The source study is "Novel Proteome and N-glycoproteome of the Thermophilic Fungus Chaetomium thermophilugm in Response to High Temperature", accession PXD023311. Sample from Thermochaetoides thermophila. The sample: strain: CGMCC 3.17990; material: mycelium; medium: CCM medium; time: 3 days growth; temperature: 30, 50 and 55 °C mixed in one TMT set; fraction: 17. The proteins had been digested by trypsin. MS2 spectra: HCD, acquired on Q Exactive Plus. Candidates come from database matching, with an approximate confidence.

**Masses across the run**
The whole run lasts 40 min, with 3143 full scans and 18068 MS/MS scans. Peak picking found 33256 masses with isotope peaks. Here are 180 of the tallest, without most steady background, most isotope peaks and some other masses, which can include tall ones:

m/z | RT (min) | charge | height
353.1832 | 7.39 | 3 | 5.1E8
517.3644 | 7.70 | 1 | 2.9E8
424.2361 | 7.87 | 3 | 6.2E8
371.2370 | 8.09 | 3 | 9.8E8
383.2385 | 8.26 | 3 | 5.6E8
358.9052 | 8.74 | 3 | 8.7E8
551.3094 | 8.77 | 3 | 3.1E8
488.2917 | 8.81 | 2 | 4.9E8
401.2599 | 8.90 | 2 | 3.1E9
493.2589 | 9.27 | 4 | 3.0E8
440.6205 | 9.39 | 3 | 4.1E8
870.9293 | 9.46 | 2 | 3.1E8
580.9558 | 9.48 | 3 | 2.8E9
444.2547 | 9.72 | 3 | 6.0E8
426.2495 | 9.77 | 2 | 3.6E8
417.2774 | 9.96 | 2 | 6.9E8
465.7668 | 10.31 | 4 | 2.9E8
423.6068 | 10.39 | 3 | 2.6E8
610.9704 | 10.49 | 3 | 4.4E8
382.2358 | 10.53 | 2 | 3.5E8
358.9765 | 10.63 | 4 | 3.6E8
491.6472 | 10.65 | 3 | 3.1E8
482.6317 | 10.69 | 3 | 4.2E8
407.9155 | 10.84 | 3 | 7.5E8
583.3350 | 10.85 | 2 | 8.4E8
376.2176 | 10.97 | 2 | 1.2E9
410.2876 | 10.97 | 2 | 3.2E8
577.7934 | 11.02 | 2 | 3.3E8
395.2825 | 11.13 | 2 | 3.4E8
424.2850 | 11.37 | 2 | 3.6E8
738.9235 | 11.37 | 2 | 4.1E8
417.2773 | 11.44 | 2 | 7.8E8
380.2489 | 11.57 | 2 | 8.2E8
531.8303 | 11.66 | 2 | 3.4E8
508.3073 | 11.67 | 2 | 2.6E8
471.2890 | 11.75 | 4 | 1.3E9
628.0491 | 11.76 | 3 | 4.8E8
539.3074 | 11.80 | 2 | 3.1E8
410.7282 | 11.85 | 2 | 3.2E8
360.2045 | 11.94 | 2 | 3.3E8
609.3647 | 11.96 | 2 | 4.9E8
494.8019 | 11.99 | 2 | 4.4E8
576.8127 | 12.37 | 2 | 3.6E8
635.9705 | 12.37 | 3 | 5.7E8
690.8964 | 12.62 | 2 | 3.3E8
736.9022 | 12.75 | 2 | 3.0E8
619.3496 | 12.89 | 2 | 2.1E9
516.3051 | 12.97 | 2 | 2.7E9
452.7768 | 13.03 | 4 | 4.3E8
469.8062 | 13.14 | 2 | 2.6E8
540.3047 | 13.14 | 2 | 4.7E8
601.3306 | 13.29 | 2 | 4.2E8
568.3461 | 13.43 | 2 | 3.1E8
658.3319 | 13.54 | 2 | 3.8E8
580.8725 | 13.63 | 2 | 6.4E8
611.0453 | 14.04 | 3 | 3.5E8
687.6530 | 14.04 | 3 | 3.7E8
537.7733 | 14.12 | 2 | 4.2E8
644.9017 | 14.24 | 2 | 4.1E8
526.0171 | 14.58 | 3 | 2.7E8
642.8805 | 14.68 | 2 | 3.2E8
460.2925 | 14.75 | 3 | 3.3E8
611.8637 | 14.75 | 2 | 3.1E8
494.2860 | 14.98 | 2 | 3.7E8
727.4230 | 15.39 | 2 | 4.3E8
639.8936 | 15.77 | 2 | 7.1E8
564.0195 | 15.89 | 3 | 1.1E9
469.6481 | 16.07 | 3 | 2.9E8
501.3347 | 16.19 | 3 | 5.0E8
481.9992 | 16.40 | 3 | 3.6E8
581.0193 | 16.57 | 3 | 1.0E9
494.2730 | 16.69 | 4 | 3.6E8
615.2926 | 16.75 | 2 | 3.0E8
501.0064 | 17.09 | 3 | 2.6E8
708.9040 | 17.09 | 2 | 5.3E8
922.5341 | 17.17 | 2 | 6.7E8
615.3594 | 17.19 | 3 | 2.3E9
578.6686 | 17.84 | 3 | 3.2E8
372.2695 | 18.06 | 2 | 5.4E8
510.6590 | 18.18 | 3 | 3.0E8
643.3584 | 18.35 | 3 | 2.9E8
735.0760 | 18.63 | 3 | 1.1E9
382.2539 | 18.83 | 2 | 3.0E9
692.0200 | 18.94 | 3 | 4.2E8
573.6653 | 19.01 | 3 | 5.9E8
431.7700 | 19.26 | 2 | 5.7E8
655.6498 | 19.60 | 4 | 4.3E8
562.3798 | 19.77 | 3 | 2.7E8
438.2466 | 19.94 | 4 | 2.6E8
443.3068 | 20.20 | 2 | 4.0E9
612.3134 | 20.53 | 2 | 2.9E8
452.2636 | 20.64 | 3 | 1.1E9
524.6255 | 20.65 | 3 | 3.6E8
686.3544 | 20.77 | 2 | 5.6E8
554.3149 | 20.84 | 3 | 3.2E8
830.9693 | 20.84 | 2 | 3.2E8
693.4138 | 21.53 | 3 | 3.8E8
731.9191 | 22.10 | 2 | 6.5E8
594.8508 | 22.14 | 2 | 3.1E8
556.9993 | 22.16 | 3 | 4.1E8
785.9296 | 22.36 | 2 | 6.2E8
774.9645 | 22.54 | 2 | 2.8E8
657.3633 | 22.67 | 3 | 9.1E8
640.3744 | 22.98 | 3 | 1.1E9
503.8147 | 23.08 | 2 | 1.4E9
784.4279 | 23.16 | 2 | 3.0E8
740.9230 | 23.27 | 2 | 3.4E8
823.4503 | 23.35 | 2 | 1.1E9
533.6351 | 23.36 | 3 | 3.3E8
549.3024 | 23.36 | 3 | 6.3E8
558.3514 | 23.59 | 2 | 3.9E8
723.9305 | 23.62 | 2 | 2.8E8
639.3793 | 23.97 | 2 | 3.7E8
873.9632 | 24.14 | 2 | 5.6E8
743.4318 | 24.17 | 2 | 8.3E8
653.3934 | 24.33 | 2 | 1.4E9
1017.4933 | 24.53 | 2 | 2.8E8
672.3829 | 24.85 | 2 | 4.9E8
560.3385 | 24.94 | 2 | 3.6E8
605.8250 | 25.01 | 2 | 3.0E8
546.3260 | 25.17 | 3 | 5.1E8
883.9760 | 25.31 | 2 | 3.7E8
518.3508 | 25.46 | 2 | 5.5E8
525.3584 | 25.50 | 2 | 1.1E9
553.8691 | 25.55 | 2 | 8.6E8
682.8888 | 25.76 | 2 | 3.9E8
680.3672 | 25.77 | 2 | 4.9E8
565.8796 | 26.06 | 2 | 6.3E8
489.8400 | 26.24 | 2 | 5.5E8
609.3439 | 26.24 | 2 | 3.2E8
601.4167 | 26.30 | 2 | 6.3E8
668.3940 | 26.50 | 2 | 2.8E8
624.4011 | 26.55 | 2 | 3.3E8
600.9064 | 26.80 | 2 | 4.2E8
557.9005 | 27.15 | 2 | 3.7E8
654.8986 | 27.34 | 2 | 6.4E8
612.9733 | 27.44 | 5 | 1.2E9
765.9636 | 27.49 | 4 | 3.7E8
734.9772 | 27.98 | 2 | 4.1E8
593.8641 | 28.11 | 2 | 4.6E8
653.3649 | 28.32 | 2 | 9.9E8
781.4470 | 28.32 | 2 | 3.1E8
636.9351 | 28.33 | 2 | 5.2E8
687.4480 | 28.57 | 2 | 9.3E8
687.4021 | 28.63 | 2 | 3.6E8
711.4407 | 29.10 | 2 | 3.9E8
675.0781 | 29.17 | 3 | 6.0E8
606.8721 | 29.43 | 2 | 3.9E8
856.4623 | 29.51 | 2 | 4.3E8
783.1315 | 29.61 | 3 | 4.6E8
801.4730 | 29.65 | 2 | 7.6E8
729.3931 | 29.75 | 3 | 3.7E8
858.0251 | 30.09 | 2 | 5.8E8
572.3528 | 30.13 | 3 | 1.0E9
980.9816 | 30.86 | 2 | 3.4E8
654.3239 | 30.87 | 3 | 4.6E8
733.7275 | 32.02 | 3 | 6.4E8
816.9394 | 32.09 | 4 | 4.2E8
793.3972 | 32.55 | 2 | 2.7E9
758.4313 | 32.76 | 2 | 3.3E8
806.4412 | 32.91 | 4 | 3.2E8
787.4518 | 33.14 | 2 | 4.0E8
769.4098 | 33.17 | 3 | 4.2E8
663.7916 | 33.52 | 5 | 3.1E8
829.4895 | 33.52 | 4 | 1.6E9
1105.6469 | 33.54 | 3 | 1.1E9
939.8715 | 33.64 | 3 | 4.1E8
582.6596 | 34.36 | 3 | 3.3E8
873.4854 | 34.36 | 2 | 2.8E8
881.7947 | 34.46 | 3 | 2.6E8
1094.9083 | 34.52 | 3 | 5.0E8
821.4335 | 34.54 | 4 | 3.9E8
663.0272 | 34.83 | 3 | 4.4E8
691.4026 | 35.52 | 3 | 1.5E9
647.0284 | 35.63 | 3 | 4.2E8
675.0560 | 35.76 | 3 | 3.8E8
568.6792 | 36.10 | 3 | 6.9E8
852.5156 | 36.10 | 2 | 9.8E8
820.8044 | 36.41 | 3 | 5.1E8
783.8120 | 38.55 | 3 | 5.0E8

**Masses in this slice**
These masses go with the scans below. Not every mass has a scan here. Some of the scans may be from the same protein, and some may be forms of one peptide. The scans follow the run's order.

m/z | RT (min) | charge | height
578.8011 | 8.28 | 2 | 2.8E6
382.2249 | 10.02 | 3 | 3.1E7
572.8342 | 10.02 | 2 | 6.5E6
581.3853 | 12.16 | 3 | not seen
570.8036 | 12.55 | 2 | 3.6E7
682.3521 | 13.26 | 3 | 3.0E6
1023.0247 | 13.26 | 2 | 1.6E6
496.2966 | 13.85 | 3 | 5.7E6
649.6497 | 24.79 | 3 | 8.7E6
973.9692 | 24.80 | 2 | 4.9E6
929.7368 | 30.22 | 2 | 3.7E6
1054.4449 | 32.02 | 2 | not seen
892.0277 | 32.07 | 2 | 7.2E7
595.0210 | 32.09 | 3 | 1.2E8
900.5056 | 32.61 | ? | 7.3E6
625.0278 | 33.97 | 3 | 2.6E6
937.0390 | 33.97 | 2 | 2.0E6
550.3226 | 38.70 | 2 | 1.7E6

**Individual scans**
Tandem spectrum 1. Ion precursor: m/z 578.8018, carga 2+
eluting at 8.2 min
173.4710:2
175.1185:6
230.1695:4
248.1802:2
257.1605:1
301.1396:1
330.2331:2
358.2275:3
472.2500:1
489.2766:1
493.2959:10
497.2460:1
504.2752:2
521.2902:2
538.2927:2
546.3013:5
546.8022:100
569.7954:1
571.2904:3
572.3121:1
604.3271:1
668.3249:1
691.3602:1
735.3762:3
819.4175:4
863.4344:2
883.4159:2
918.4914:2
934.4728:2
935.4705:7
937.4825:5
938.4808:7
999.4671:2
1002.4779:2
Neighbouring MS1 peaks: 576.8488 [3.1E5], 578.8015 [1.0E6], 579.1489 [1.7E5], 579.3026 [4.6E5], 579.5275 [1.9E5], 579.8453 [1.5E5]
Hits:
* (tmt)-QYM(ox)SQVR	99%
From: Actin-related protein 2/3 complex subunit 3 (CTHT_0020780, G0S3F0, Chaetomium thermophilum)
Interpreted peaks: 175.1185: y1; 230.1695: cleaved tag; 257.1605: y2-NH3; 330.2331: a1; 358.2275: b1; 472.2500: y4-NH3; 489.2766: y4; 493.2959: a2; 521.2902: b2; 546.8022: precursor-CH4SO 2+; 569.7954: precursor-H2O 2+; 572.3121: y5-CH4SO; 604.3271: b3-CH4SO; 668.3249: b3; 691.3602: b4-CH4SO; 735.3762: y6-CH4SO; 819.4175: b5-CH4SO; 883.4159: b5; 918.4914: b6-CH4SO

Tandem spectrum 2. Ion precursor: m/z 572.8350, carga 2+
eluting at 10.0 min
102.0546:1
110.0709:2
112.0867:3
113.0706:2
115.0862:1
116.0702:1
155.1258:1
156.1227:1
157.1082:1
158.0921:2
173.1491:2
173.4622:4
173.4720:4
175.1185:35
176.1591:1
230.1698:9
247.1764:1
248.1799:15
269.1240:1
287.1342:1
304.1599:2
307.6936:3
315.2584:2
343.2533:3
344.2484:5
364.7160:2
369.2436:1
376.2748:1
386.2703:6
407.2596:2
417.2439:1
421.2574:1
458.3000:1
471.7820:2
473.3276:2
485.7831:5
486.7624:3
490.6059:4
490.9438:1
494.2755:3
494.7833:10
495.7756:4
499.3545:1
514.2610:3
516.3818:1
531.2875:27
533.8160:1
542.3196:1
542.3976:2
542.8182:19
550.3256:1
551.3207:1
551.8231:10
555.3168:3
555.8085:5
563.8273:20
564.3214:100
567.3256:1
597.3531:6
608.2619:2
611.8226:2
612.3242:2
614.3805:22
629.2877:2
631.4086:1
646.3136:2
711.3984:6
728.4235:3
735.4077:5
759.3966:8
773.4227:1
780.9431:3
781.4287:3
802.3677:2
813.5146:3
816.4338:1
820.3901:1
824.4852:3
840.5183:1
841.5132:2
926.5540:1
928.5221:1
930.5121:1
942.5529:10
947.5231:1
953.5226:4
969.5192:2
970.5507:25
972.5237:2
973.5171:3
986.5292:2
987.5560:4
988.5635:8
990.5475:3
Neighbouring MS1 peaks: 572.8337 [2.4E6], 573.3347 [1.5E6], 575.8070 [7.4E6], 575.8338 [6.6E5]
Hits:
* (tmt)-RLDNIER	99%
From: V-type proton ATPase subunit a (CTHT_0006730, G0RYH7, Chaetomium thermophilum)
Interpreted peaks: 102.0546: imm. E; 112.0867: imm. R-NH3; 157.1082: y1-H2O; 158.0921: y1-NH3; 175.1185: y1; 230.1698: cleaved tag; 287.1342: y2-NH3; 304.1599: y2; 364.7160: b4 2+; 386.2703: b1; 417.2439: y3; 421.2574: b5 2+; 485.7831: b6 2+; 499.3545: b2; 514.2610: y4-NH3; 531.2875: y4; 563.8273: precursor-H2O 2+; 564.3214: precursor-NH3 2+; 597.3531: b3-NH3; 614.3805: b3; 629.2877: y5-NH3; 646.3136: y5; 711.3984: b4-NH3; 728.4235: b4; 759.3966: y6; 813.5146: a5; 824.4852: b5-NH3; 841.5132: b5; 942.5529: a6; 953.5226: b6-NH3; 970.5507: b6

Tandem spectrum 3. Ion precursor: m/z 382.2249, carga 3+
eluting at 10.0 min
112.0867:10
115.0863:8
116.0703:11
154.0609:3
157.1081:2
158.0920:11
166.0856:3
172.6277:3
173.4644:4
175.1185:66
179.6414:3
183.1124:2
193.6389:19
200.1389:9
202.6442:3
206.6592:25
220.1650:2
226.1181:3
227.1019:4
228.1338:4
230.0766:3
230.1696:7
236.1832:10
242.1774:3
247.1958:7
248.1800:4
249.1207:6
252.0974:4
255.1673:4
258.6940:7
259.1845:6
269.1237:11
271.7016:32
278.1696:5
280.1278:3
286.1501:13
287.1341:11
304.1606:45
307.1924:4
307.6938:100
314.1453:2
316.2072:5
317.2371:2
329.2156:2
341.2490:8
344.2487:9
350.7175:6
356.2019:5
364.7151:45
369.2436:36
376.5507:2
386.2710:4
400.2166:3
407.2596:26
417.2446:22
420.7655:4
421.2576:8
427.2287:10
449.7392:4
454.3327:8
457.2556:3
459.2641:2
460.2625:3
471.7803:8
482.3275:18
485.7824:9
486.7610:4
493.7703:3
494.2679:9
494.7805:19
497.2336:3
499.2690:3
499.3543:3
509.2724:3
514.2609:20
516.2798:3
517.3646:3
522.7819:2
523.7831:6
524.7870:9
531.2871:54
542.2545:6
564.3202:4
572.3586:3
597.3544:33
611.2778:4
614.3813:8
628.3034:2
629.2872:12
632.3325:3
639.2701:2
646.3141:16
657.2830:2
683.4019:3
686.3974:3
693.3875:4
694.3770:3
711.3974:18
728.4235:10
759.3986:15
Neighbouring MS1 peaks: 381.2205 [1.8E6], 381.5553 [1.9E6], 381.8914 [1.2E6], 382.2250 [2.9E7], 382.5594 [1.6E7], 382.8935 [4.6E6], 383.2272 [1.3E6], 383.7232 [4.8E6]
Same neutral mass as scan 2, at another charge and at about the same time. Shared peaks include scan 2's b5 2+, b6 2+, y1, y2, y3, y4, y5 and y6.
Hits:
* (tmt)-RLDNIER	99%
From: V-type proton ATPase subunit a (CTHT_0006730, G0RYH7, Chaetomium thermophilum)
Interpreted peaks: 112.0867: imm. R-NH3; 157.1081: y1-H2O; 158.0920: y1-NH3; 175.1185: y1; 193.6389: b1 2+; 200.1389: int. NI-CO; 228.1338: int. NI; 230.0766: int. DN; 230.1696: cleaved tag; 286.1501: y2-H2O; 287.1341: y2-NH3; 304.1606: y2; 307.6938: b3 2+; 356.2019: b4-NH3 2+; 364.7151: b4 2+; 376.5507: precursor-NH3 3+; 386.2710: b1; 400.2166: y3-NH3; 417.2446: y3; 421.2576: b5 2+; 482.3275: b2-NH3; 485.7824: b6 2+; 499.3543: b2; 514.2609: y4-NH3; 531.2871: y4; 597.3544: b3-NH3; 614.3813: b3; 628.3034: y5-H2O; 629.2872: y5-NH3; 646.3141: y5; 711.3974: b4-NH3; 728.4235: b4; 759.3986: y6

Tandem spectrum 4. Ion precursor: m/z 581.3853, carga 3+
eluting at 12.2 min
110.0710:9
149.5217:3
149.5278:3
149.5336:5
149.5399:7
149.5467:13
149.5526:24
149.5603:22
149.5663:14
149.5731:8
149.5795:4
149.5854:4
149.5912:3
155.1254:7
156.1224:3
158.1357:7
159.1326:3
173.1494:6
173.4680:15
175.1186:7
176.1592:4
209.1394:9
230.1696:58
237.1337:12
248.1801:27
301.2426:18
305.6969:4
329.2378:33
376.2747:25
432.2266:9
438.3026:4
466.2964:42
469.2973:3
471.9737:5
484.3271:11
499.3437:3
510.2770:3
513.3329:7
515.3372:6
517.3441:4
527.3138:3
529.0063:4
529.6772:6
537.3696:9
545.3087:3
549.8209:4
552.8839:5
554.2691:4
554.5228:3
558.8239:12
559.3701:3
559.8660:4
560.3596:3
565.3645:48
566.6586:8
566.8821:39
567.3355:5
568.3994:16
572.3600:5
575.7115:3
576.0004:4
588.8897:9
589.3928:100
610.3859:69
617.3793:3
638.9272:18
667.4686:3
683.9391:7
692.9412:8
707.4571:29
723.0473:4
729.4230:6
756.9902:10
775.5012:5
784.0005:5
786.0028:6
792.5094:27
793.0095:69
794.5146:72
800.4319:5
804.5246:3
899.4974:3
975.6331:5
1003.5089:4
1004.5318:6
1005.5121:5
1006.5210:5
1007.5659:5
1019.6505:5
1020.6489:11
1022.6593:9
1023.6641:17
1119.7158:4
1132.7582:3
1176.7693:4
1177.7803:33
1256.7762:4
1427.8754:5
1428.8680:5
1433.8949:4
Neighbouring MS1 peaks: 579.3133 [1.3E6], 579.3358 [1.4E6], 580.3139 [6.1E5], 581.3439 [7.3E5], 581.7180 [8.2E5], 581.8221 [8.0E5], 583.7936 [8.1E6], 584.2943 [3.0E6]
Hits:
* (tmt)-VHVPLK(tmt)PHK(tmt)	99%
From: C2H2-type domain-containing protein (CTHT_0025430, G0S5Z1, Chaetomium thermophilum)
Interpreted peaks: 110.0710: imm. H; 209.1394: int. HV-CO; 230.1696: cleaved tag; 237.1337: int. HV; 301.2426: a1; 305.6969: y3 2+; 329.2378: b1; 376.2747: y1; 438.3026: a2; 466.2964: b2; 471.9737: y8 3+; 484.3271: y4 2+; 513.3329: y2; 537.3696: a3; 565.3645: b3; 566.8821: b6 2+; 568.3994: int. PLK(tmt); 575.7115: precursor-NH3 3+; 589.3928: y6 2+; 610.3859: y3; 638.9272: y7 2+; 667.4686: int. VPLK(tmt); 683.9391: b8 2+; 707.4571: y8 2+; 775.5012: b5; 1132.7582: b6; 1177.7803: y6

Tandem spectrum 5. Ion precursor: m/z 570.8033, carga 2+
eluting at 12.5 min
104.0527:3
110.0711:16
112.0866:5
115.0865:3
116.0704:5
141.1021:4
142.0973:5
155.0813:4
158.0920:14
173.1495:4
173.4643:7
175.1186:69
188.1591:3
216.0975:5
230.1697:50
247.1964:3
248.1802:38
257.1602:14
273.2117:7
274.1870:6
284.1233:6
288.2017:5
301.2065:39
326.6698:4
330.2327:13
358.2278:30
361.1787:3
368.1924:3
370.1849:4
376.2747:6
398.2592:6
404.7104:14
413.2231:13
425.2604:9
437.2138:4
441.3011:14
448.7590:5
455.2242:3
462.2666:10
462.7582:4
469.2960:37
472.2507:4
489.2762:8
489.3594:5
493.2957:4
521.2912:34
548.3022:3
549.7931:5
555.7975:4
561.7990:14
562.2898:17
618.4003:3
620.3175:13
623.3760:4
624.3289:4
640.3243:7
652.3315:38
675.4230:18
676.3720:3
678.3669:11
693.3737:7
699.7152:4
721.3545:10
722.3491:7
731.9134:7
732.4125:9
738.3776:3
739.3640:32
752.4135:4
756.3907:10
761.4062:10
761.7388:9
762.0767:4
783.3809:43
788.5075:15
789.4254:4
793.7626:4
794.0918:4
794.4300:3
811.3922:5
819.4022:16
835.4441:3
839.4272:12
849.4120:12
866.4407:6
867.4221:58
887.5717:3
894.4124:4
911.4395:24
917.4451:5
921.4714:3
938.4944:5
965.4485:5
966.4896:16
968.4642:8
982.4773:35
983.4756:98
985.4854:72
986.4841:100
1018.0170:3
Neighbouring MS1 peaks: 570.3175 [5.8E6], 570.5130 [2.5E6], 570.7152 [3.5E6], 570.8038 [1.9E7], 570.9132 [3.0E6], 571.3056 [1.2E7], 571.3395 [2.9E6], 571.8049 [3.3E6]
Against scan 1, the neutral mass is about 16.00 Da lighter. Shared peaks include that scan's b1, b2, y1 and y4. Shifted by that mass: scan 1's b3 to 652.3315, b5 to 867.4221.
Hits:
* (tmt)-QYMSQVR	99%
From: Actin-related protein 2/3 complex subunit 3 (CTHT_0020780, G0S3F0, Chaetomium thermophilum)
Interpreted peaks: 104.0527: imm. M; 112.0866: imm. R-NH3; 158.0920: y1-NH3; 175.1186: y1; 230.1697: cleaved tag; 257.1602: y2-NH3; 274.1870: y2; 330.2327: a1; 358.2278: b1; 472.2507: y4-NH3; 489.2762: y4; 493.2957: a2; 521.2912: b2; 561.7990: precursor-H2O 2+; 562.2898: precursor-NH3 2+; 620.3175: y5; 652.3315: b3; 721.3545: b4-H2O; 739.3640: b4; 783.3809: y6; 839.4272: a5; 849.4120: b5-H2O; 867.4221: b5; 938.4944: a6; 966.4896: b6

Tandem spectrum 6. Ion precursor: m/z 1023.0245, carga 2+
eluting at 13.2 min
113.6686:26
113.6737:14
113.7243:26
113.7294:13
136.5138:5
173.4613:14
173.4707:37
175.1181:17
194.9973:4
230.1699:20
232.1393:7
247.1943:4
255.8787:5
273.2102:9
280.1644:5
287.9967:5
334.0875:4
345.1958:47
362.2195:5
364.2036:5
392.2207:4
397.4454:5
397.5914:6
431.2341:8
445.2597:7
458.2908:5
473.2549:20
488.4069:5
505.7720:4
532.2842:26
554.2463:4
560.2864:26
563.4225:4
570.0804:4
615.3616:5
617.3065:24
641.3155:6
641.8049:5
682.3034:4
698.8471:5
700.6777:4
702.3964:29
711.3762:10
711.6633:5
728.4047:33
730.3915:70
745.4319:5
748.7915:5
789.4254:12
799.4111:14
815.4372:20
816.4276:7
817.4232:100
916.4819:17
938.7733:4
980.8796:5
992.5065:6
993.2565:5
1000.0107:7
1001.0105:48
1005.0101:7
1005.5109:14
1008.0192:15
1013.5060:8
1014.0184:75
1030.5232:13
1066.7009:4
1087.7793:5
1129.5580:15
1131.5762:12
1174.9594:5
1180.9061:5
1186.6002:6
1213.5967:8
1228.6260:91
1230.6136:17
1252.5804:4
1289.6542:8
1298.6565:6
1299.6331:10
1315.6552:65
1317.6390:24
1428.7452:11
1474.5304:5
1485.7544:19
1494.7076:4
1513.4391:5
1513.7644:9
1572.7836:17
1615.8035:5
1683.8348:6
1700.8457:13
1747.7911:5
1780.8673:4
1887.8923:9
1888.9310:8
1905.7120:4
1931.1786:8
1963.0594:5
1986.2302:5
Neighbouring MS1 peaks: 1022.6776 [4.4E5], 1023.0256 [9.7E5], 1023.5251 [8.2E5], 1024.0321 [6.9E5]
Hits:
* (tmt)-DQSGLSPTNTSPVTAQGR	99%
From: Acetyltransferase-like protein (CTHT_0045110, G0S9A3, Chaetomium thermophilum)
Interpreted peaks: 175.1181: y1; 230.1699: cleaved tag; 232.1393: y2; 345.1958: b1; 431.2341: y4; 445.2597: a2; 473.2549: b2; 532.2842: y5; 560.2864: b3; 617.3065: b4; 702.3964: a5; 711.3762: y7-NH3; 728.4047: y7; 730.3915: b5; 789.4254: a6; 799.4111: b6-H2O; 815.4372: y8; 817.4232: b6; 916.4819: y9; 1013.5060: y10-NH3; 1014.0184: precursor-H2O 2+; 1030.5232: y10; 1129.5580: b9; 1131.5762: y11; 1213.5967: b10-NH3; 1228.6260: y12; 1230.6136: b10; 1289.6542: a11; 1299.6331: b11-H2O; 1315.6552: y13; 1317.6390: b11; 1428.7452: y14; 1485.7544: y15; 1513.7644: b13; 1572.7836: y16; 1683.8348: y17-NH3; 1700.8457: y17

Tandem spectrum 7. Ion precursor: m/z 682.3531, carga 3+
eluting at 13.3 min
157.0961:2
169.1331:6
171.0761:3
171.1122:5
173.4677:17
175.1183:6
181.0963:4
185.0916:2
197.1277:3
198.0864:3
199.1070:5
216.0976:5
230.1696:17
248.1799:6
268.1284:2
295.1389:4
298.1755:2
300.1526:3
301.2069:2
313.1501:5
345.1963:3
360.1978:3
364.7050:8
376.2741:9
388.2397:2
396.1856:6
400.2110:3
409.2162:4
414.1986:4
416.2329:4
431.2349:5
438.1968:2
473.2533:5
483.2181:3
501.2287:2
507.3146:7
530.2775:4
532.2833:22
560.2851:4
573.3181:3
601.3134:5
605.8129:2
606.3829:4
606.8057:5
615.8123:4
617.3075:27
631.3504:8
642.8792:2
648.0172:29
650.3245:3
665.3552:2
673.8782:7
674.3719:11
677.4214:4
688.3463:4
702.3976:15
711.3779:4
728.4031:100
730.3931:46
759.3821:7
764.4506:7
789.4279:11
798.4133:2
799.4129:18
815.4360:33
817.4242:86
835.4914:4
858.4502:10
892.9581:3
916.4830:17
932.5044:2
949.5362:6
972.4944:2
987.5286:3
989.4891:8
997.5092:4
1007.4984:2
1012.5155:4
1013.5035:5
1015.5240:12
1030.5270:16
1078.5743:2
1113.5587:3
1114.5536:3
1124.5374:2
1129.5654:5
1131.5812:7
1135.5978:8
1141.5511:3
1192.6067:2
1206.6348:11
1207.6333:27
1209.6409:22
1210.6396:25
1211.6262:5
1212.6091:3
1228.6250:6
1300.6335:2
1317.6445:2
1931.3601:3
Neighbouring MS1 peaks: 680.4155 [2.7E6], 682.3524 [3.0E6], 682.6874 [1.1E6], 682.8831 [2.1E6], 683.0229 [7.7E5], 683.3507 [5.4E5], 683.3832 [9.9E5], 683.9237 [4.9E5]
The same neutral mass as scan 6, in a different charge state and at about the same time. Shared peaks include that scan's y4, y5, y7, y8, y9, y10, y11 and y12.
Hits:
* (tmt)-DQSGLSPTNTSPVTAQGR	99%
From: Acetyltransferase-like protein (CTHT_0045110, G0S9A3, Chaetomium thermophilum)
Interpreted peaks: 157.0961: int. SP-CO; 169.1331: int. PV-CO; 171.1122: int. GL; 175.1183: y1; 181.0963: int. PT-H2O; 185.0916: int. SP; 197.1277: int. PV; 198.0864: int. QS-H2O; 199.1070: int. PT; 216.0976: int. QS; 230.1696: cleaved tag; 295.1389: int. PTN-H2O; 298.1755: int. LSP; 313.1501: int. PTN; 345.1963: b1; 360.1978: y3; 364.7050: y7 2+; 414.1986: int. PTNT; 431.2349: y4; 473.2533: b2; 501.2287: int. PTNTS; 532.2833: y5; 560.2851: b3; 605.8129: y12-H2O 2+; 617.3075: b4; 631.3504: y6; 702.3976: a5; 711.3779: y7-NH3; 728.4031: y7; 730.3931: b5; 789.4279: a6; 798.4133: y8-NH3; 799.4129: b6-H2O; 815.4360: y8; 817.4242: b6; 916.4830: y9; 987.5286: a8; 997.5092: b8-H2O; 1012.5155: y10-H2O; 1013.5035: y10-NH3; 1015.5240: b8; 1030.5270: y10; 1113.5587: y11-H2O; 1114.5536: y11-NH3; 1129.5654: b9; 1131.5812: y11; 1212.6091: b10-H2O; 1228.6250: y12; 1317.6445: b11
Apparently also in the isolation window: (tmt)-GENASAVMK(tmt) [z=2] - 376.2741: y1; 416.2329: b2; 507.3146: y2; 530.2775: b3; 601.3134: b4; 606.3829: y3; 677.4214: y4; 688.3463: b5; 759.3821: b6; 764.4506: y5; 835.4914: y6; 858.4502: b7; 949.5362: y7; 989.4891: b8; 1078.5743: y8

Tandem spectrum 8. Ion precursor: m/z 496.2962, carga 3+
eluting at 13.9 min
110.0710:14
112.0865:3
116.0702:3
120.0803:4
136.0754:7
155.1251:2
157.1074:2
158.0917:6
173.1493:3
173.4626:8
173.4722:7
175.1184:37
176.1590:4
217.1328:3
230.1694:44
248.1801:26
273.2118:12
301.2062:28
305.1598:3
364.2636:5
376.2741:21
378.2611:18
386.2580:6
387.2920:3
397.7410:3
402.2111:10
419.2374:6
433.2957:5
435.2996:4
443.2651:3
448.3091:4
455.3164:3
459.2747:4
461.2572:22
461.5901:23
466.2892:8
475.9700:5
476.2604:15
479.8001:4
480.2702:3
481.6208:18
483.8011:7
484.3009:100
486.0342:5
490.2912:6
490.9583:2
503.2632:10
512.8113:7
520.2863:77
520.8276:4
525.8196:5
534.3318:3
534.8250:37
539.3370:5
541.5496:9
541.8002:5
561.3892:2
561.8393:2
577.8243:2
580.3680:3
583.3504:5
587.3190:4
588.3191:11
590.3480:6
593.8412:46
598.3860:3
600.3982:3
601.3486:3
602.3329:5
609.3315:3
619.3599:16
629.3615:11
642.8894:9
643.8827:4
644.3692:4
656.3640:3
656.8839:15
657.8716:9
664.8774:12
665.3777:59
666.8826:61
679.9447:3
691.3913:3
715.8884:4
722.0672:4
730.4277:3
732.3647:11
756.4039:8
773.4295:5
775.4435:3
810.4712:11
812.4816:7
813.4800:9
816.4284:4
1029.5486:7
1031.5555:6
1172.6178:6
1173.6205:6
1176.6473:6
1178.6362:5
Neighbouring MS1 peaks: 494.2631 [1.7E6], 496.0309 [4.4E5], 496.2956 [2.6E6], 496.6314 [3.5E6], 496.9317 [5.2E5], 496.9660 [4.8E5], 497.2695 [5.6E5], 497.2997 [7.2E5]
Hits:
* (tmt)-APK(tmt)PDTPFR	98%
From: V-type proton ATPase subunit a (CTHT_0006730, G0RYH7, Chaetomium thermophilum)
Interpreted peaks: 112.0865: imm. R-NH3; 120.0803: imm. F; 157.1074: y1-H2O; 158.0917: y1-NH3; 175.1184: y1; 230.1694: cleaved tag; 273.2118: a1; 301.2062: b1; 305.1598: y2-NH3; 378.2611: b3 2+; 402.2111: y3-NH3; 419.2374: y3; 484.3009: b5 2+; 490.2912: precursor-H2O 3+; 503.2632: y4-NH3; 520.2863: y4; 525.8196: b6-H2O 2+; 534.8250: b6 2+; 583.3504: b7 2+; 593.8412: y8 2+; 656.8839: b8 2+; 732.3647: y6

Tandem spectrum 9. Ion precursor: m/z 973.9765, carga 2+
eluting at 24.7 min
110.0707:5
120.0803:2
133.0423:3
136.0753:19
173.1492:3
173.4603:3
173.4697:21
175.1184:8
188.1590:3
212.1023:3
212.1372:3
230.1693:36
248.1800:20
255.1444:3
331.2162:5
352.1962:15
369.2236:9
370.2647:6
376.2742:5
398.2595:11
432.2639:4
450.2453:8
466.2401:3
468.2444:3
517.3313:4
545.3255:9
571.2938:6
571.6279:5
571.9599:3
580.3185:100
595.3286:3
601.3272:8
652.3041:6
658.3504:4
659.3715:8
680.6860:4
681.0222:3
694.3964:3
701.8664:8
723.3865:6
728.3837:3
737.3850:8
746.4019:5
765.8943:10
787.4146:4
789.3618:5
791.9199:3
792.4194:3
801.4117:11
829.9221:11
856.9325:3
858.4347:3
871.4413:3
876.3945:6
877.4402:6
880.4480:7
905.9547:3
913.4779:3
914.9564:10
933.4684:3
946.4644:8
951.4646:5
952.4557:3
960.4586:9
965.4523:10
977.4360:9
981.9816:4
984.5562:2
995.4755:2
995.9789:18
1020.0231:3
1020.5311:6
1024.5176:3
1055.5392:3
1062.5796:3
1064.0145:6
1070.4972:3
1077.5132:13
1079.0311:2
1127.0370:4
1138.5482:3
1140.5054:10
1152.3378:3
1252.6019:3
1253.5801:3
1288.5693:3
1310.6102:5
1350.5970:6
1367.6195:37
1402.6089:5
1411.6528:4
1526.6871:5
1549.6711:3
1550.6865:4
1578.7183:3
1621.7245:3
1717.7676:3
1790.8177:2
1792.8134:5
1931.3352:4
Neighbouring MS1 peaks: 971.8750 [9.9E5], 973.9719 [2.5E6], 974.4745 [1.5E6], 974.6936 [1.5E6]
Hits:
* (tmt)-PAFNSMFNNDPNPPR	90%
From: Actin-related protein 2/3 complex subunit 3 (CTHT_0020780, G0S3F0, Chaetomium thermophilum)
Interpreted peaks: 120.0803: imm. F; 175.1184: y1; 230.1693: cleaved tag; 255.1444: y2-NH3; 352.1962: y3-NH3; 369.2236: y3; 370.2647: a2; 398.2595: b2; 466.2401: y4-NH3; 517.3313: a3; 545.3255: b3; 580.3185: y5; 659.3715: b4; 728.3837: b5-H2O; 746.4019: b5; 877.4402: b6; 965.4523: precursor-NH3 2+; 1024.5176: b7; 1070.4972: y9; 1138.5482: b8; 1252.6019: b9; 1288.5693: y11; 1350.5970: b10-NH3; 1367.6195: b10; 1402.6089: y12; 1549.6711: y13; 1550.6865: y13 isotope; 1578.7183: b12

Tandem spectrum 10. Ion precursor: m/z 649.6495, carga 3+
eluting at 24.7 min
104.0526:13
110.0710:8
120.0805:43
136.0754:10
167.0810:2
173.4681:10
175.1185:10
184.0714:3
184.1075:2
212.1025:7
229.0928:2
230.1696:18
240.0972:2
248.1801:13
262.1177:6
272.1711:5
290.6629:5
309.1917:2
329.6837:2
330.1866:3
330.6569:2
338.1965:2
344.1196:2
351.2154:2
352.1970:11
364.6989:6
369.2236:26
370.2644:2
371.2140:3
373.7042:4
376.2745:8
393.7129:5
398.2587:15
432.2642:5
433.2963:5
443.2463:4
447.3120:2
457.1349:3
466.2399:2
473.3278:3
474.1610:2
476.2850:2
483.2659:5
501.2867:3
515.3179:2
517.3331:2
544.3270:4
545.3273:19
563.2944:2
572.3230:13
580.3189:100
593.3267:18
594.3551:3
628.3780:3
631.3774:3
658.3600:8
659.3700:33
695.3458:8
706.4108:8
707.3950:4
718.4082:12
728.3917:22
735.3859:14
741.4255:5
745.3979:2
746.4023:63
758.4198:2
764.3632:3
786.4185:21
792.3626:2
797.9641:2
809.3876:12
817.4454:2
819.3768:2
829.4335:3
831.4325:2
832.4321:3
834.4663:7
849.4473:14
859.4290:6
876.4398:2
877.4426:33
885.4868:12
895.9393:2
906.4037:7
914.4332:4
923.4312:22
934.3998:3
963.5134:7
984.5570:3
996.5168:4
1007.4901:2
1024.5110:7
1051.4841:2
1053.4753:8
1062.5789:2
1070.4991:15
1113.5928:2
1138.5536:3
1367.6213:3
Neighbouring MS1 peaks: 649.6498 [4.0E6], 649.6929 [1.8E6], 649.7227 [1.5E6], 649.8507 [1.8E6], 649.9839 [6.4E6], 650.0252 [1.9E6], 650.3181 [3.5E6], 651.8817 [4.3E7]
The same neutral mass as scan 9, in a different charge state and at about the same time. Shared peaks include scan 9's b6, b7, b8, b10, y1, y3, y5 and y9.
Hits:
* (tmt)-PAFNSMFNNDPNPPR	99%
From: Actin-related protein 2/3 complex subunit 3 (CTHT_0020780, G0S3F0, Chaetomium thermophilum)
Interpreted peaks: 104.0526: imm. M; 120.0805: imm. F; 175.1185: y1; 184.1075: int. PN-CO; 212.1025: int. PN; 229.0928: int. NN; 230.1696: cleaved tag; 262.1177: int. FN; 272.1711: y2; 290.6629: y5 2+; 344.1196: int. NND; 351.2154: y3-H2O; 352.1970: y3-NH3; 369.2236: y3; 370.2644: a2; 398.2587: b2; 466.2399: y4-NH3; 483.2659: y4; 517.3331: a3; 545.3273: b3; 563.2944: y5-NH3; 580.3189: y5; 631.3774: a4; 659.3700: b4; 695.3458: y6; 718.4082: a5; 728.3917: b5-H2O; 746.4023: b5; 792.3626: y7-NH3; 809.3876: y7; 849.4473: a6; 859.4290: b6-H2O; 877.4426: b6; 906.4037: y8-NH3; 923.4312: y8; 996.5168: a7; 1007.4901: b7-NH3; 1024.5110: b7; 1053.4753: y9-NH3; 1070.4991: y9; 1138.5536: b8; 1367.6213: b10

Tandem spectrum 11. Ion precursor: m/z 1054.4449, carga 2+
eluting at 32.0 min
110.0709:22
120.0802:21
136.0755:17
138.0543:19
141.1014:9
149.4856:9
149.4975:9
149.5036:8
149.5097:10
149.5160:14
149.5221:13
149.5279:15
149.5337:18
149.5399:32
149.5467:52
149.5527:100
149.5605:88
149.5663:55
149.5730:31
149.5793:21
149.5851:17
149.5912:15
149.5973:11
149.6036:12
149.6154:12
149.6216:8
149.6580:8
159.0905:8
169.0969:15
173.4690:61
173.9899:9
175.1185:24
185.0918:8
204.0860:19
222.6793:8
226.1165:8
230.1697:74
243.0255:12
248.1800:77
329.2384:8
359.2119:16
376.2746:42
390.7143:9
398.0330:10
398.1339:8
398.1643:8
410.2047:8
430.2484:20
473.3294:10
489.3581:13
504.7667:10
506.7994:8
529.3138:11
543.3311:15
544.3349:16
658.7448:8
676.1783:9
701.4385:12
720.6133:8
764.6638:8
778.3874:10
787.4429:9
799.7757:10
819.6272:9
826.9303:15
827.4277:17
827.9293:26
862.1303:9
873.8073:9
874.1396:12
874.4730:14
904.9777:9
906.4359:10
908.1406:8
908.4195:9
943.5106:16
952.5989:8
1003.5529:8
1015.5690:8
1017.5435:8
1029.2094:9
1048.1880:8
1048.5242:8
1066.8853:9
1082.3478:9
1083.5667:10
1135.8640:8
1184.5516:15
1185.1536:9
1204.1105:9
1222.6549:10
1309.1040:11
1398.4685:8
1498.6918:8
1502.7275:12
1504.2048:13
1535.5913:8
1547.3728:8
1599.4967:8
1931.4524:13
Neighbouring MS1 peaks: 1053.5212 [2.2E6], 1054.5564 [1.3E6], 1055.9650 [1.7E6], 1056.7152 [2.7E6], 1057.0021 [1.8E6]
Hits: no confident match

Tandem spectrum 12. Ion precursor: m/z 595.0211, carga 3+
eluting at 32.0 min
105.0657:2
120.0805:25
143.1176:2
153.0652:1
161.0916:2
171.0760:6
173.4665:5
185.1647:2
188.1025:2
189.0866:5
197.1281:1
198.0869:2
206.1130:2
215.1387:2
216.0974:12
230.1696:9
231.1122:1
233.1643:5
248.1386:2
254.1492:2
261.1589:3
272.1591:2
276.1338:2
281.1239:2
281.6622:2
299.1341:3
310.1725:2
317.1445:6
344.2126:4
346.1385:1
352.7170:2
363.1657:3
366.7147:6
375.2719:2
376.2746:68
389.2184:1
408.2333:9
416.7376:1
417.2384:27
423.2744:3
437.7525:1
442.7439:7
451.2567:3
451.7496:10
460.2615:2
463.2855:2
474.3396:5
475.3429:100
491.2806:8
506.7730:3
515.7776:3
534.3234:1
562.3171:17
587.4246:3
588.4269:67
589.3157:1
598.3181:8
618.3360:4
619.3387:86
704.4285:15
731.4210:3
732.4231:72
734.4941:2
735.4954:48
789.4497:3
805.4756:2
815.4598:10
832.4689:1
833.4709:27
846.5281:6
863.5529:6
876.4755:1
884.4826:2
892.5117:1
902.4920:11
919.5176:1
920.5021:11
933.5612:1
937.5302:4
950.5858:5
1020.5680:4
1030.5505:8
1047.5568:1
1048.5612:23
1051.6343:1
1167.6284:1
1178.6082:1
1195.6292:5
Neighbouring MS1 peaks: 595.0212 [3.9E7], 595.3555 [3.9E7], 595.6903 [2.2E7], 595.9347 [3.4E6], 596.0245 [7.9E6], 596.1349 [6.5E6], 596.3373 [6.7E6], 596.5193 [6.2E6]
Hits:
* (tmt)-NFAGITSQFLVK(tmt)	99%
From: Dol-P-Glc:Glc(2)Man(9)GlcNAc(2)-PP-Dol alpha-1,2-glucosyltransferase (CTHT_0037550, G0S7Z5, Chaetomium thermophilum)
Interpreted peaks: 120.0805: imm. F; 161.0916: int. TS-CO; 171.0760: int. TS-H2O; 188.1025: int. SQ-CO; 189.0866: int. TS; 197.1281: int. IT-H2O; 198.0869: int. SQ-H2O; 215.1387: int. IT; 216.0974: int. SQ; 230.1696: cleaved tag; 233.1643: int. FL-CO; 248.1386: int. QF-CO; 254.1492: int. GIT-H2O; 261.1589: int. FL; 272.1591: int. GIT; 276.1338: int. QF; 299.1341: int. TSQ-H2O; 317.1445: int. TSQ; 344.2126: b1; 363.1657: int. SQF; 376.2746: y1; 389.2184: int. QFL; 463.2855: a2; 475.3429: y2; 491.2806: b2; 534.3234: a3; 562.3171: b3; 588.4269: y3; 619.3387: b4; 704.4285: a5; 732.4231: b5; 735.4954: y4; 805.4756: a6; 815.4598: b6-H2O; 833.4709: b6; 846.5281: y5-NH3; 863.5529: y5; 892.5117: a7; 902.4920: b7-H2O; 920.5021: b7; 933.5612: y6-NH3; 950.5858: y6; 1020.5680: a8; 1030.5505: b8-H2O; 1048.5612: b8; 1051.6343: y7; 1167.6284: a9; 1178.6082: b9-NH3; 1195.6292: b9

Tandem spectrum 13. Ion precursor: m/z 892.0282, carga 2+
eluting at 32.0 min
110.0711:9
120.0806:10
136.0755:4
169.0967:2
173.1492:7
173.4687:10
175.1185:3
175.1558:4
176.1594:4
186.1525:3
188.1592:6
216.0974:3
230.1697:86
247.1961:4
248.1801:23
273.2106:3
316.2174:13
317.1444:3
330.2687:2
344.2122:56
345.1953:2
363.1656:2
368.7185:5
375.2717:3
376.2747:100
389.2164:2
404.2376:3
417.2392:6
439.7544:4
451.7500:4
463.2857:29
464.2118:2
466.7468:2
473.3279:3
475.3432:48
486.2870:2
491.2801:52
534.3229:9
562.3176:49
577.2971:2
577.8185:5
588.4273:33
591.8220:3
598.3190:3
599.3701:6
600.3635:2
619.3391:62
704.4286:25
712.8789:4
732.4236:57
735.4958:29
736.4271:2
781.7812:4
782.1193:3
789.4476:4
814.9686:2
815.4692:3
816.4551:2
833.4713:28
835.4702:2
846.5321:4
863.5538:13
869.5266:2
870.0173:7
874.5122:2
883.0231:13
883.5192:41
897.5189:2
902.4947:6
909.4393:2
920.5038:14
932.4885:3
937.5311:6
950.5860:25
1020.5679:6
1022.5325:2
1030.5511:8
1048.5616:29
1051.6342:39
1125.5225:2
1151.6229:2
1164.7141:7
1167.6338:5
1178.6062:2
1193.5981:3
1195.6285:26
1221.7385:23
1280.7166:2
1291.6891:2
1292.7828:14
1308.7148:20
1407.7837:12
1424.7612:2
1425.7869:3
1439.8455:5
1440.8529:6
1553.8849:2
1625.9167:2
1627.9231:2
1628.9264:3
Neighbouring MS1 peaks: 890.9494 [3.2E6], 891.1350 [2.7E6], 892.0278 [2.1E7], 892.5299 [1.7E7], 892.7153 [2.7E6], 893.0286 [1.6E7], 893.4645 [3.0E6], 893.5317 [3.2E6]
Same neutral mass as scan 12, in a different charge state and at about the same time. Recurring here: that scan's b9, y1, y2, y3, y4, y5, y6 and y7.
Hits:
* (tmt)-NFAGITSQFLVK(tmt)	99%
From: Dol-P-Glc:Glc(2)Man(9)GlcNAc(2)-PP-Dol alpha-1,2-glucosyltransferase (CTHT_0037550, G0S7Z5, Chaetomium thermophilum)
Interpreted peaks: 120.0806: imm. F; 216.0974: int. SQ; 230.1697: cleaved tag; 316.2174: a1; 317.1444: int. TSQ; 344.2122: b1; 363.1656: int. SQF; 376.2747: y1; 389.2164: int. QFL; 463.2857: a2; 464.2118: int. TSQF; 475.3432: y2; 491.2801: b2; 534.3229: a3; 562.3176: b3; 588.4273: y3; 619.3391: b4; 704.4286: a5; 732.4236: b5; 735.4958: y4; 833.4713: b6; 846.5321: y5-NH3; 863.5538: y5; 883.0231: precursor-H2O 2+; 883.5192: precursor-NH3 2+; 902.4947: b7-H2O; 920.5038: b7; 950.5860: y6; 1020.5679: a8; 1030.5511: b8-H2O; 1048.5616: b8; 1051.6342: y7; 1164.7141: y8; 1167.6338: a9; 1178.6062: b9-NH3; 1195.6285: b9; 1221.7385: y9; 1280.7166: a10; 1291.6891: b10-NH3; 1292.7828: y10; 1308.7148: b10; 1407.7837: b11; 1439.8455: y11; 1440.8529: y11 isotope

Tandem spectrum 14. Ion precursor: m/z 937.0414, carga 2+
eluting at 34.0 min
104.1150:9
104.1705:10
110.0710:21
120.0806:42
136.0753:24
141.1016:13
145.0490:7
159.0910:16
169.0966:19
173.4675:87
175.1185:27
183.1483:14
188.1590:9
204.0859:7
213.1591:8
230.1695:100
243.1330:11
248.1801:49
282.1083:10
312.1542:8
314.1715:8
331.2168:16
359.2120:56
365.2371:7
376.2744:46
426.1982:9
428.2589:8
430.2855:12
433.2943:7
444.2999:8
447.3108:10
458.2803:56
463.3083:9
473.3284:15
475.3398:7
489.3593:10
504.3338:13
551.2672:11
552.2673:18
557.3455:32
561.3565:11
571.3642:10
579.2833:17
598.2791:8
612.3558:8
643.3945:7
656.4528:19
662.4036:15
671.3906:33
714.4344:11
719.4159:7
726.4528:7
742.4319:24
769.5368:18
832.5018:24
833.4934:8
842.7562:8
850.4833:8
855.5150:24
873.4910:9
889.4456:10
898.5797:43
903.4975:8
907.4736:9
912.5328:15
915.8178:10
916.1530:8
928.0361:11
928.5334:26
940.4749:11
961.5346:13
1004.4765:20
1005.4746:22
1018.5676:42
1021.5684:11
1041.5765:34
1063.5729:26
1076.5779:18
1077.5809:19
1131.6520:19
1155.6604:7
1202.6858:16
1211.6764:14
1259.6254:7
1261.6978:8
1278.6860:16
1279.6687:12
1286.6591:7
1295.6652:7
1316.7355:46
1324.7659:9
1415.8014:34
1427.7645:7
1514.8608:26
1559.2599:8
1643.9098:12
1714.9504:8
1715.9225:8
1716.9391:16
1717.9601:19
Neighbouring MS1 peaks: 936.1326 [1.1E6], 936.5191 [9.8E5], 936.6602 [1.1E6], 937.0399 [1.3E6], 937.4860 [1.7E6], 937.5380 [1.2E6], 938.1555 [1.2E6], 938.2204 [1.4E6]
Hits:
* (tmt)-EVVNALGELGLVQFR	99%
From: V-type proton ATPase subunit a (CTHT_0006730, G0RYH7, Chaetomium thermophilum)
Interpreted peaks: 120.0806: imm. F; 175.1185: y1; 230.1695: cleaved tag; 331.2168: a1; 359.2120: b1; 430.2855: a2; 458.2803: b2; 557.3455: b3; 643.3945: a4; 662.4036: y5; 671.3906: b4; 714.4344: a5; 719.4159: y6; 742.4319: b5; 832.5018: y7; 855.5150: b6; 912.5328: b7; 928.0361: precursor-H2O 2+; 928.5334: precursor-NH3 2+; 961.5346: y8; 1018.5676: y9; 1041.5765: b8; 1131.6520: y10; 1202.6858: y11; 1211.6764: b10; 1316.7355: y12; 1324.7659: b11; 1415.8014: y13; 1514.8608: y14

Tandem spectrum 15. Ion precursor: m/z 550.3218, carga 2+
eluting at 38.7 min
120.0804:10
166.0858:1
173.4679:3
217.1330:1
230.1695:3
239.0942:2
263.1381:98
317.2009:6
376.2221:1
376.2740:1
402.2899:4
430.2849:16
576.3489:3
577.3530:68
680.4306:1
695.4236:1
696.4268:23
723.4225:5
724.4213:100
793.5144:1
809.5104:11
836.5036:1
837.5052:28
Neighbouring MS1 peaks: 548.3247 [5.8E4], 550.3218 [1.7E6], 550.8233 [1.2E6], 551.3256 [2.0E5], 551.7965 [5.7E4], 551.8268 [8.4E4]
Hits:
* (tmt)-SLFFLPF	99%
From: PLD phosphodiesterase domain-containing protein (CTHT_0050740, G0SD42, Chaetomium thermophilum)
Interpreted peaks: 120.0804: imm. F; 166.0858: y1; 230.1695: cleaved tag; 263.1381: y2; 317.2009: b1; 376.2221: y3; 402.2899: a2; 430.2849: b2; 577.3530: b3; 696.4268: a4; 724.4213: b4; 809.5104: a5; 837.5052: b5

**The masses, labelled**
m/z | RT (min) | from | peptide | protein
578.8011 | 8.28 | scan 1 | (tmt)-QYM(ox)SQVR | Actin-related protein 2/3 complex subunit 3 (G0S3F0)
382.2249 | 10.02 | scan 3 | (tmt)-RLDNIER | V-type proton ATPase subunit a (G0RYH7)
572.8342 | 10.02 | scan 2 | (tmt)-RLDNIER | V-type proton ATPase subunit a (G0RYH7)
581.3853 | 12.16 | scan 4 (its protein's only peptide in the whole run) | (tmt)-VHVPLK(tmt)PHK(tmt) | C2H2-type domain-containing protein (G0S5Z1) (rests on one peptide)
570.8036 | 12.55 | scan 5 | (tmt)-QYMSQVR | Actin-related protein 2/3 complex subunit 3 (G0S3F0)
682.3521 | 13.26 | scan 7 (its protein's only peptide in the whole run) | (tmt)-DQSGLSPTNTSPVTAQGR | Acetyltransferase-like protein (G0S9A3) (rests on one peptide)
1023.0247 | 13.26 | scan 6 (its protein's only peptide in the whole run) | (tmt)-DQSGLSPTNTSPVTAQGR | Acetyltransferase-like protein (G0S9A3) (rests on one peptide)
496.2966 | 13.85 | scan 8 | (tmt)-APK(tmt)PDTPFR | V-type proton ATPase subunit a (G0RYH7)
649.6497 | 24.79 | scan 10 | (tmt)-PAFNSMFNNDPNPPR | Actin-related protein 2/3 complex subunit 3 (G0S3F0)
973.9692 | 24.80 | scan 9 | (tmt)-PAFNSMFNNDPNPPR | Actin-related protein 2/3 complex subunit 3 (G0S3F0)
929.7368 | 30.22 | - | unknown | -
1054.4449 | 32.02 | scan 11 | unknown | -
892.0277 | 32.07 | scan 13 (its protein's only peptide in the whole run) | (tmt)-NFAGITSQFLVK(tmt) | Dol-P-Glc:Glc(2)Man(9)GlcNAc(2)-PP-Dol alpha-1,2-glucosyltransferase (G0S7Z5) (rests on one peptide)
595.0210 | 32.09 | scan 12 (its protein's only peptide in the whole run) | (tmt)-NFAGITSQFLVK(tmt) | Dol-P-Glc:Glc(2)Man(9)GlcNAc(2)-PP-Dol alpha-1,2-glucosyltransferase (G0S7Z5) (rests on one peptide)
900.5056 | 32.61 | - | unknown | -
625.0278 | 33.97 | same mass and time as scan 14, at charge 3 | (tmt)-EVVNALGELGLVQFR | V-type proton ATPase subunit a (G0RYH7)
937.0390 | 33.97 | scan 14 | (tmt)-EVVNALGELGLVQFR | V-type proton ATPase subunit a (G0RYH7)
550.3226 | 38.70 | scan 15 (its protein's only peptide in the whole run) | (tmt)-SLFFLPF | PLD phosphodiesterase domain-containing protein (G0SD42) (rests on one peptide)

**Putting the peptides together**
- Scans 1, 5, 9 and 10: 2 peptides of Actin-related protein 2/3 complex subunit 3 (CTHT_0020780, G0S3F0, Chaetomium thermophilum). These scans cover residues 2-16 and 150-156 of its 192 residues.
- Scans 2, 3, 8 and 14: 3 peptides of V-type proton ATPase subunit a (CTHT_0006730, G0RYH7, Chaetomium thermophilum). These scans cover residues 2-10, 28-42 and 61-67 of its 878 residues.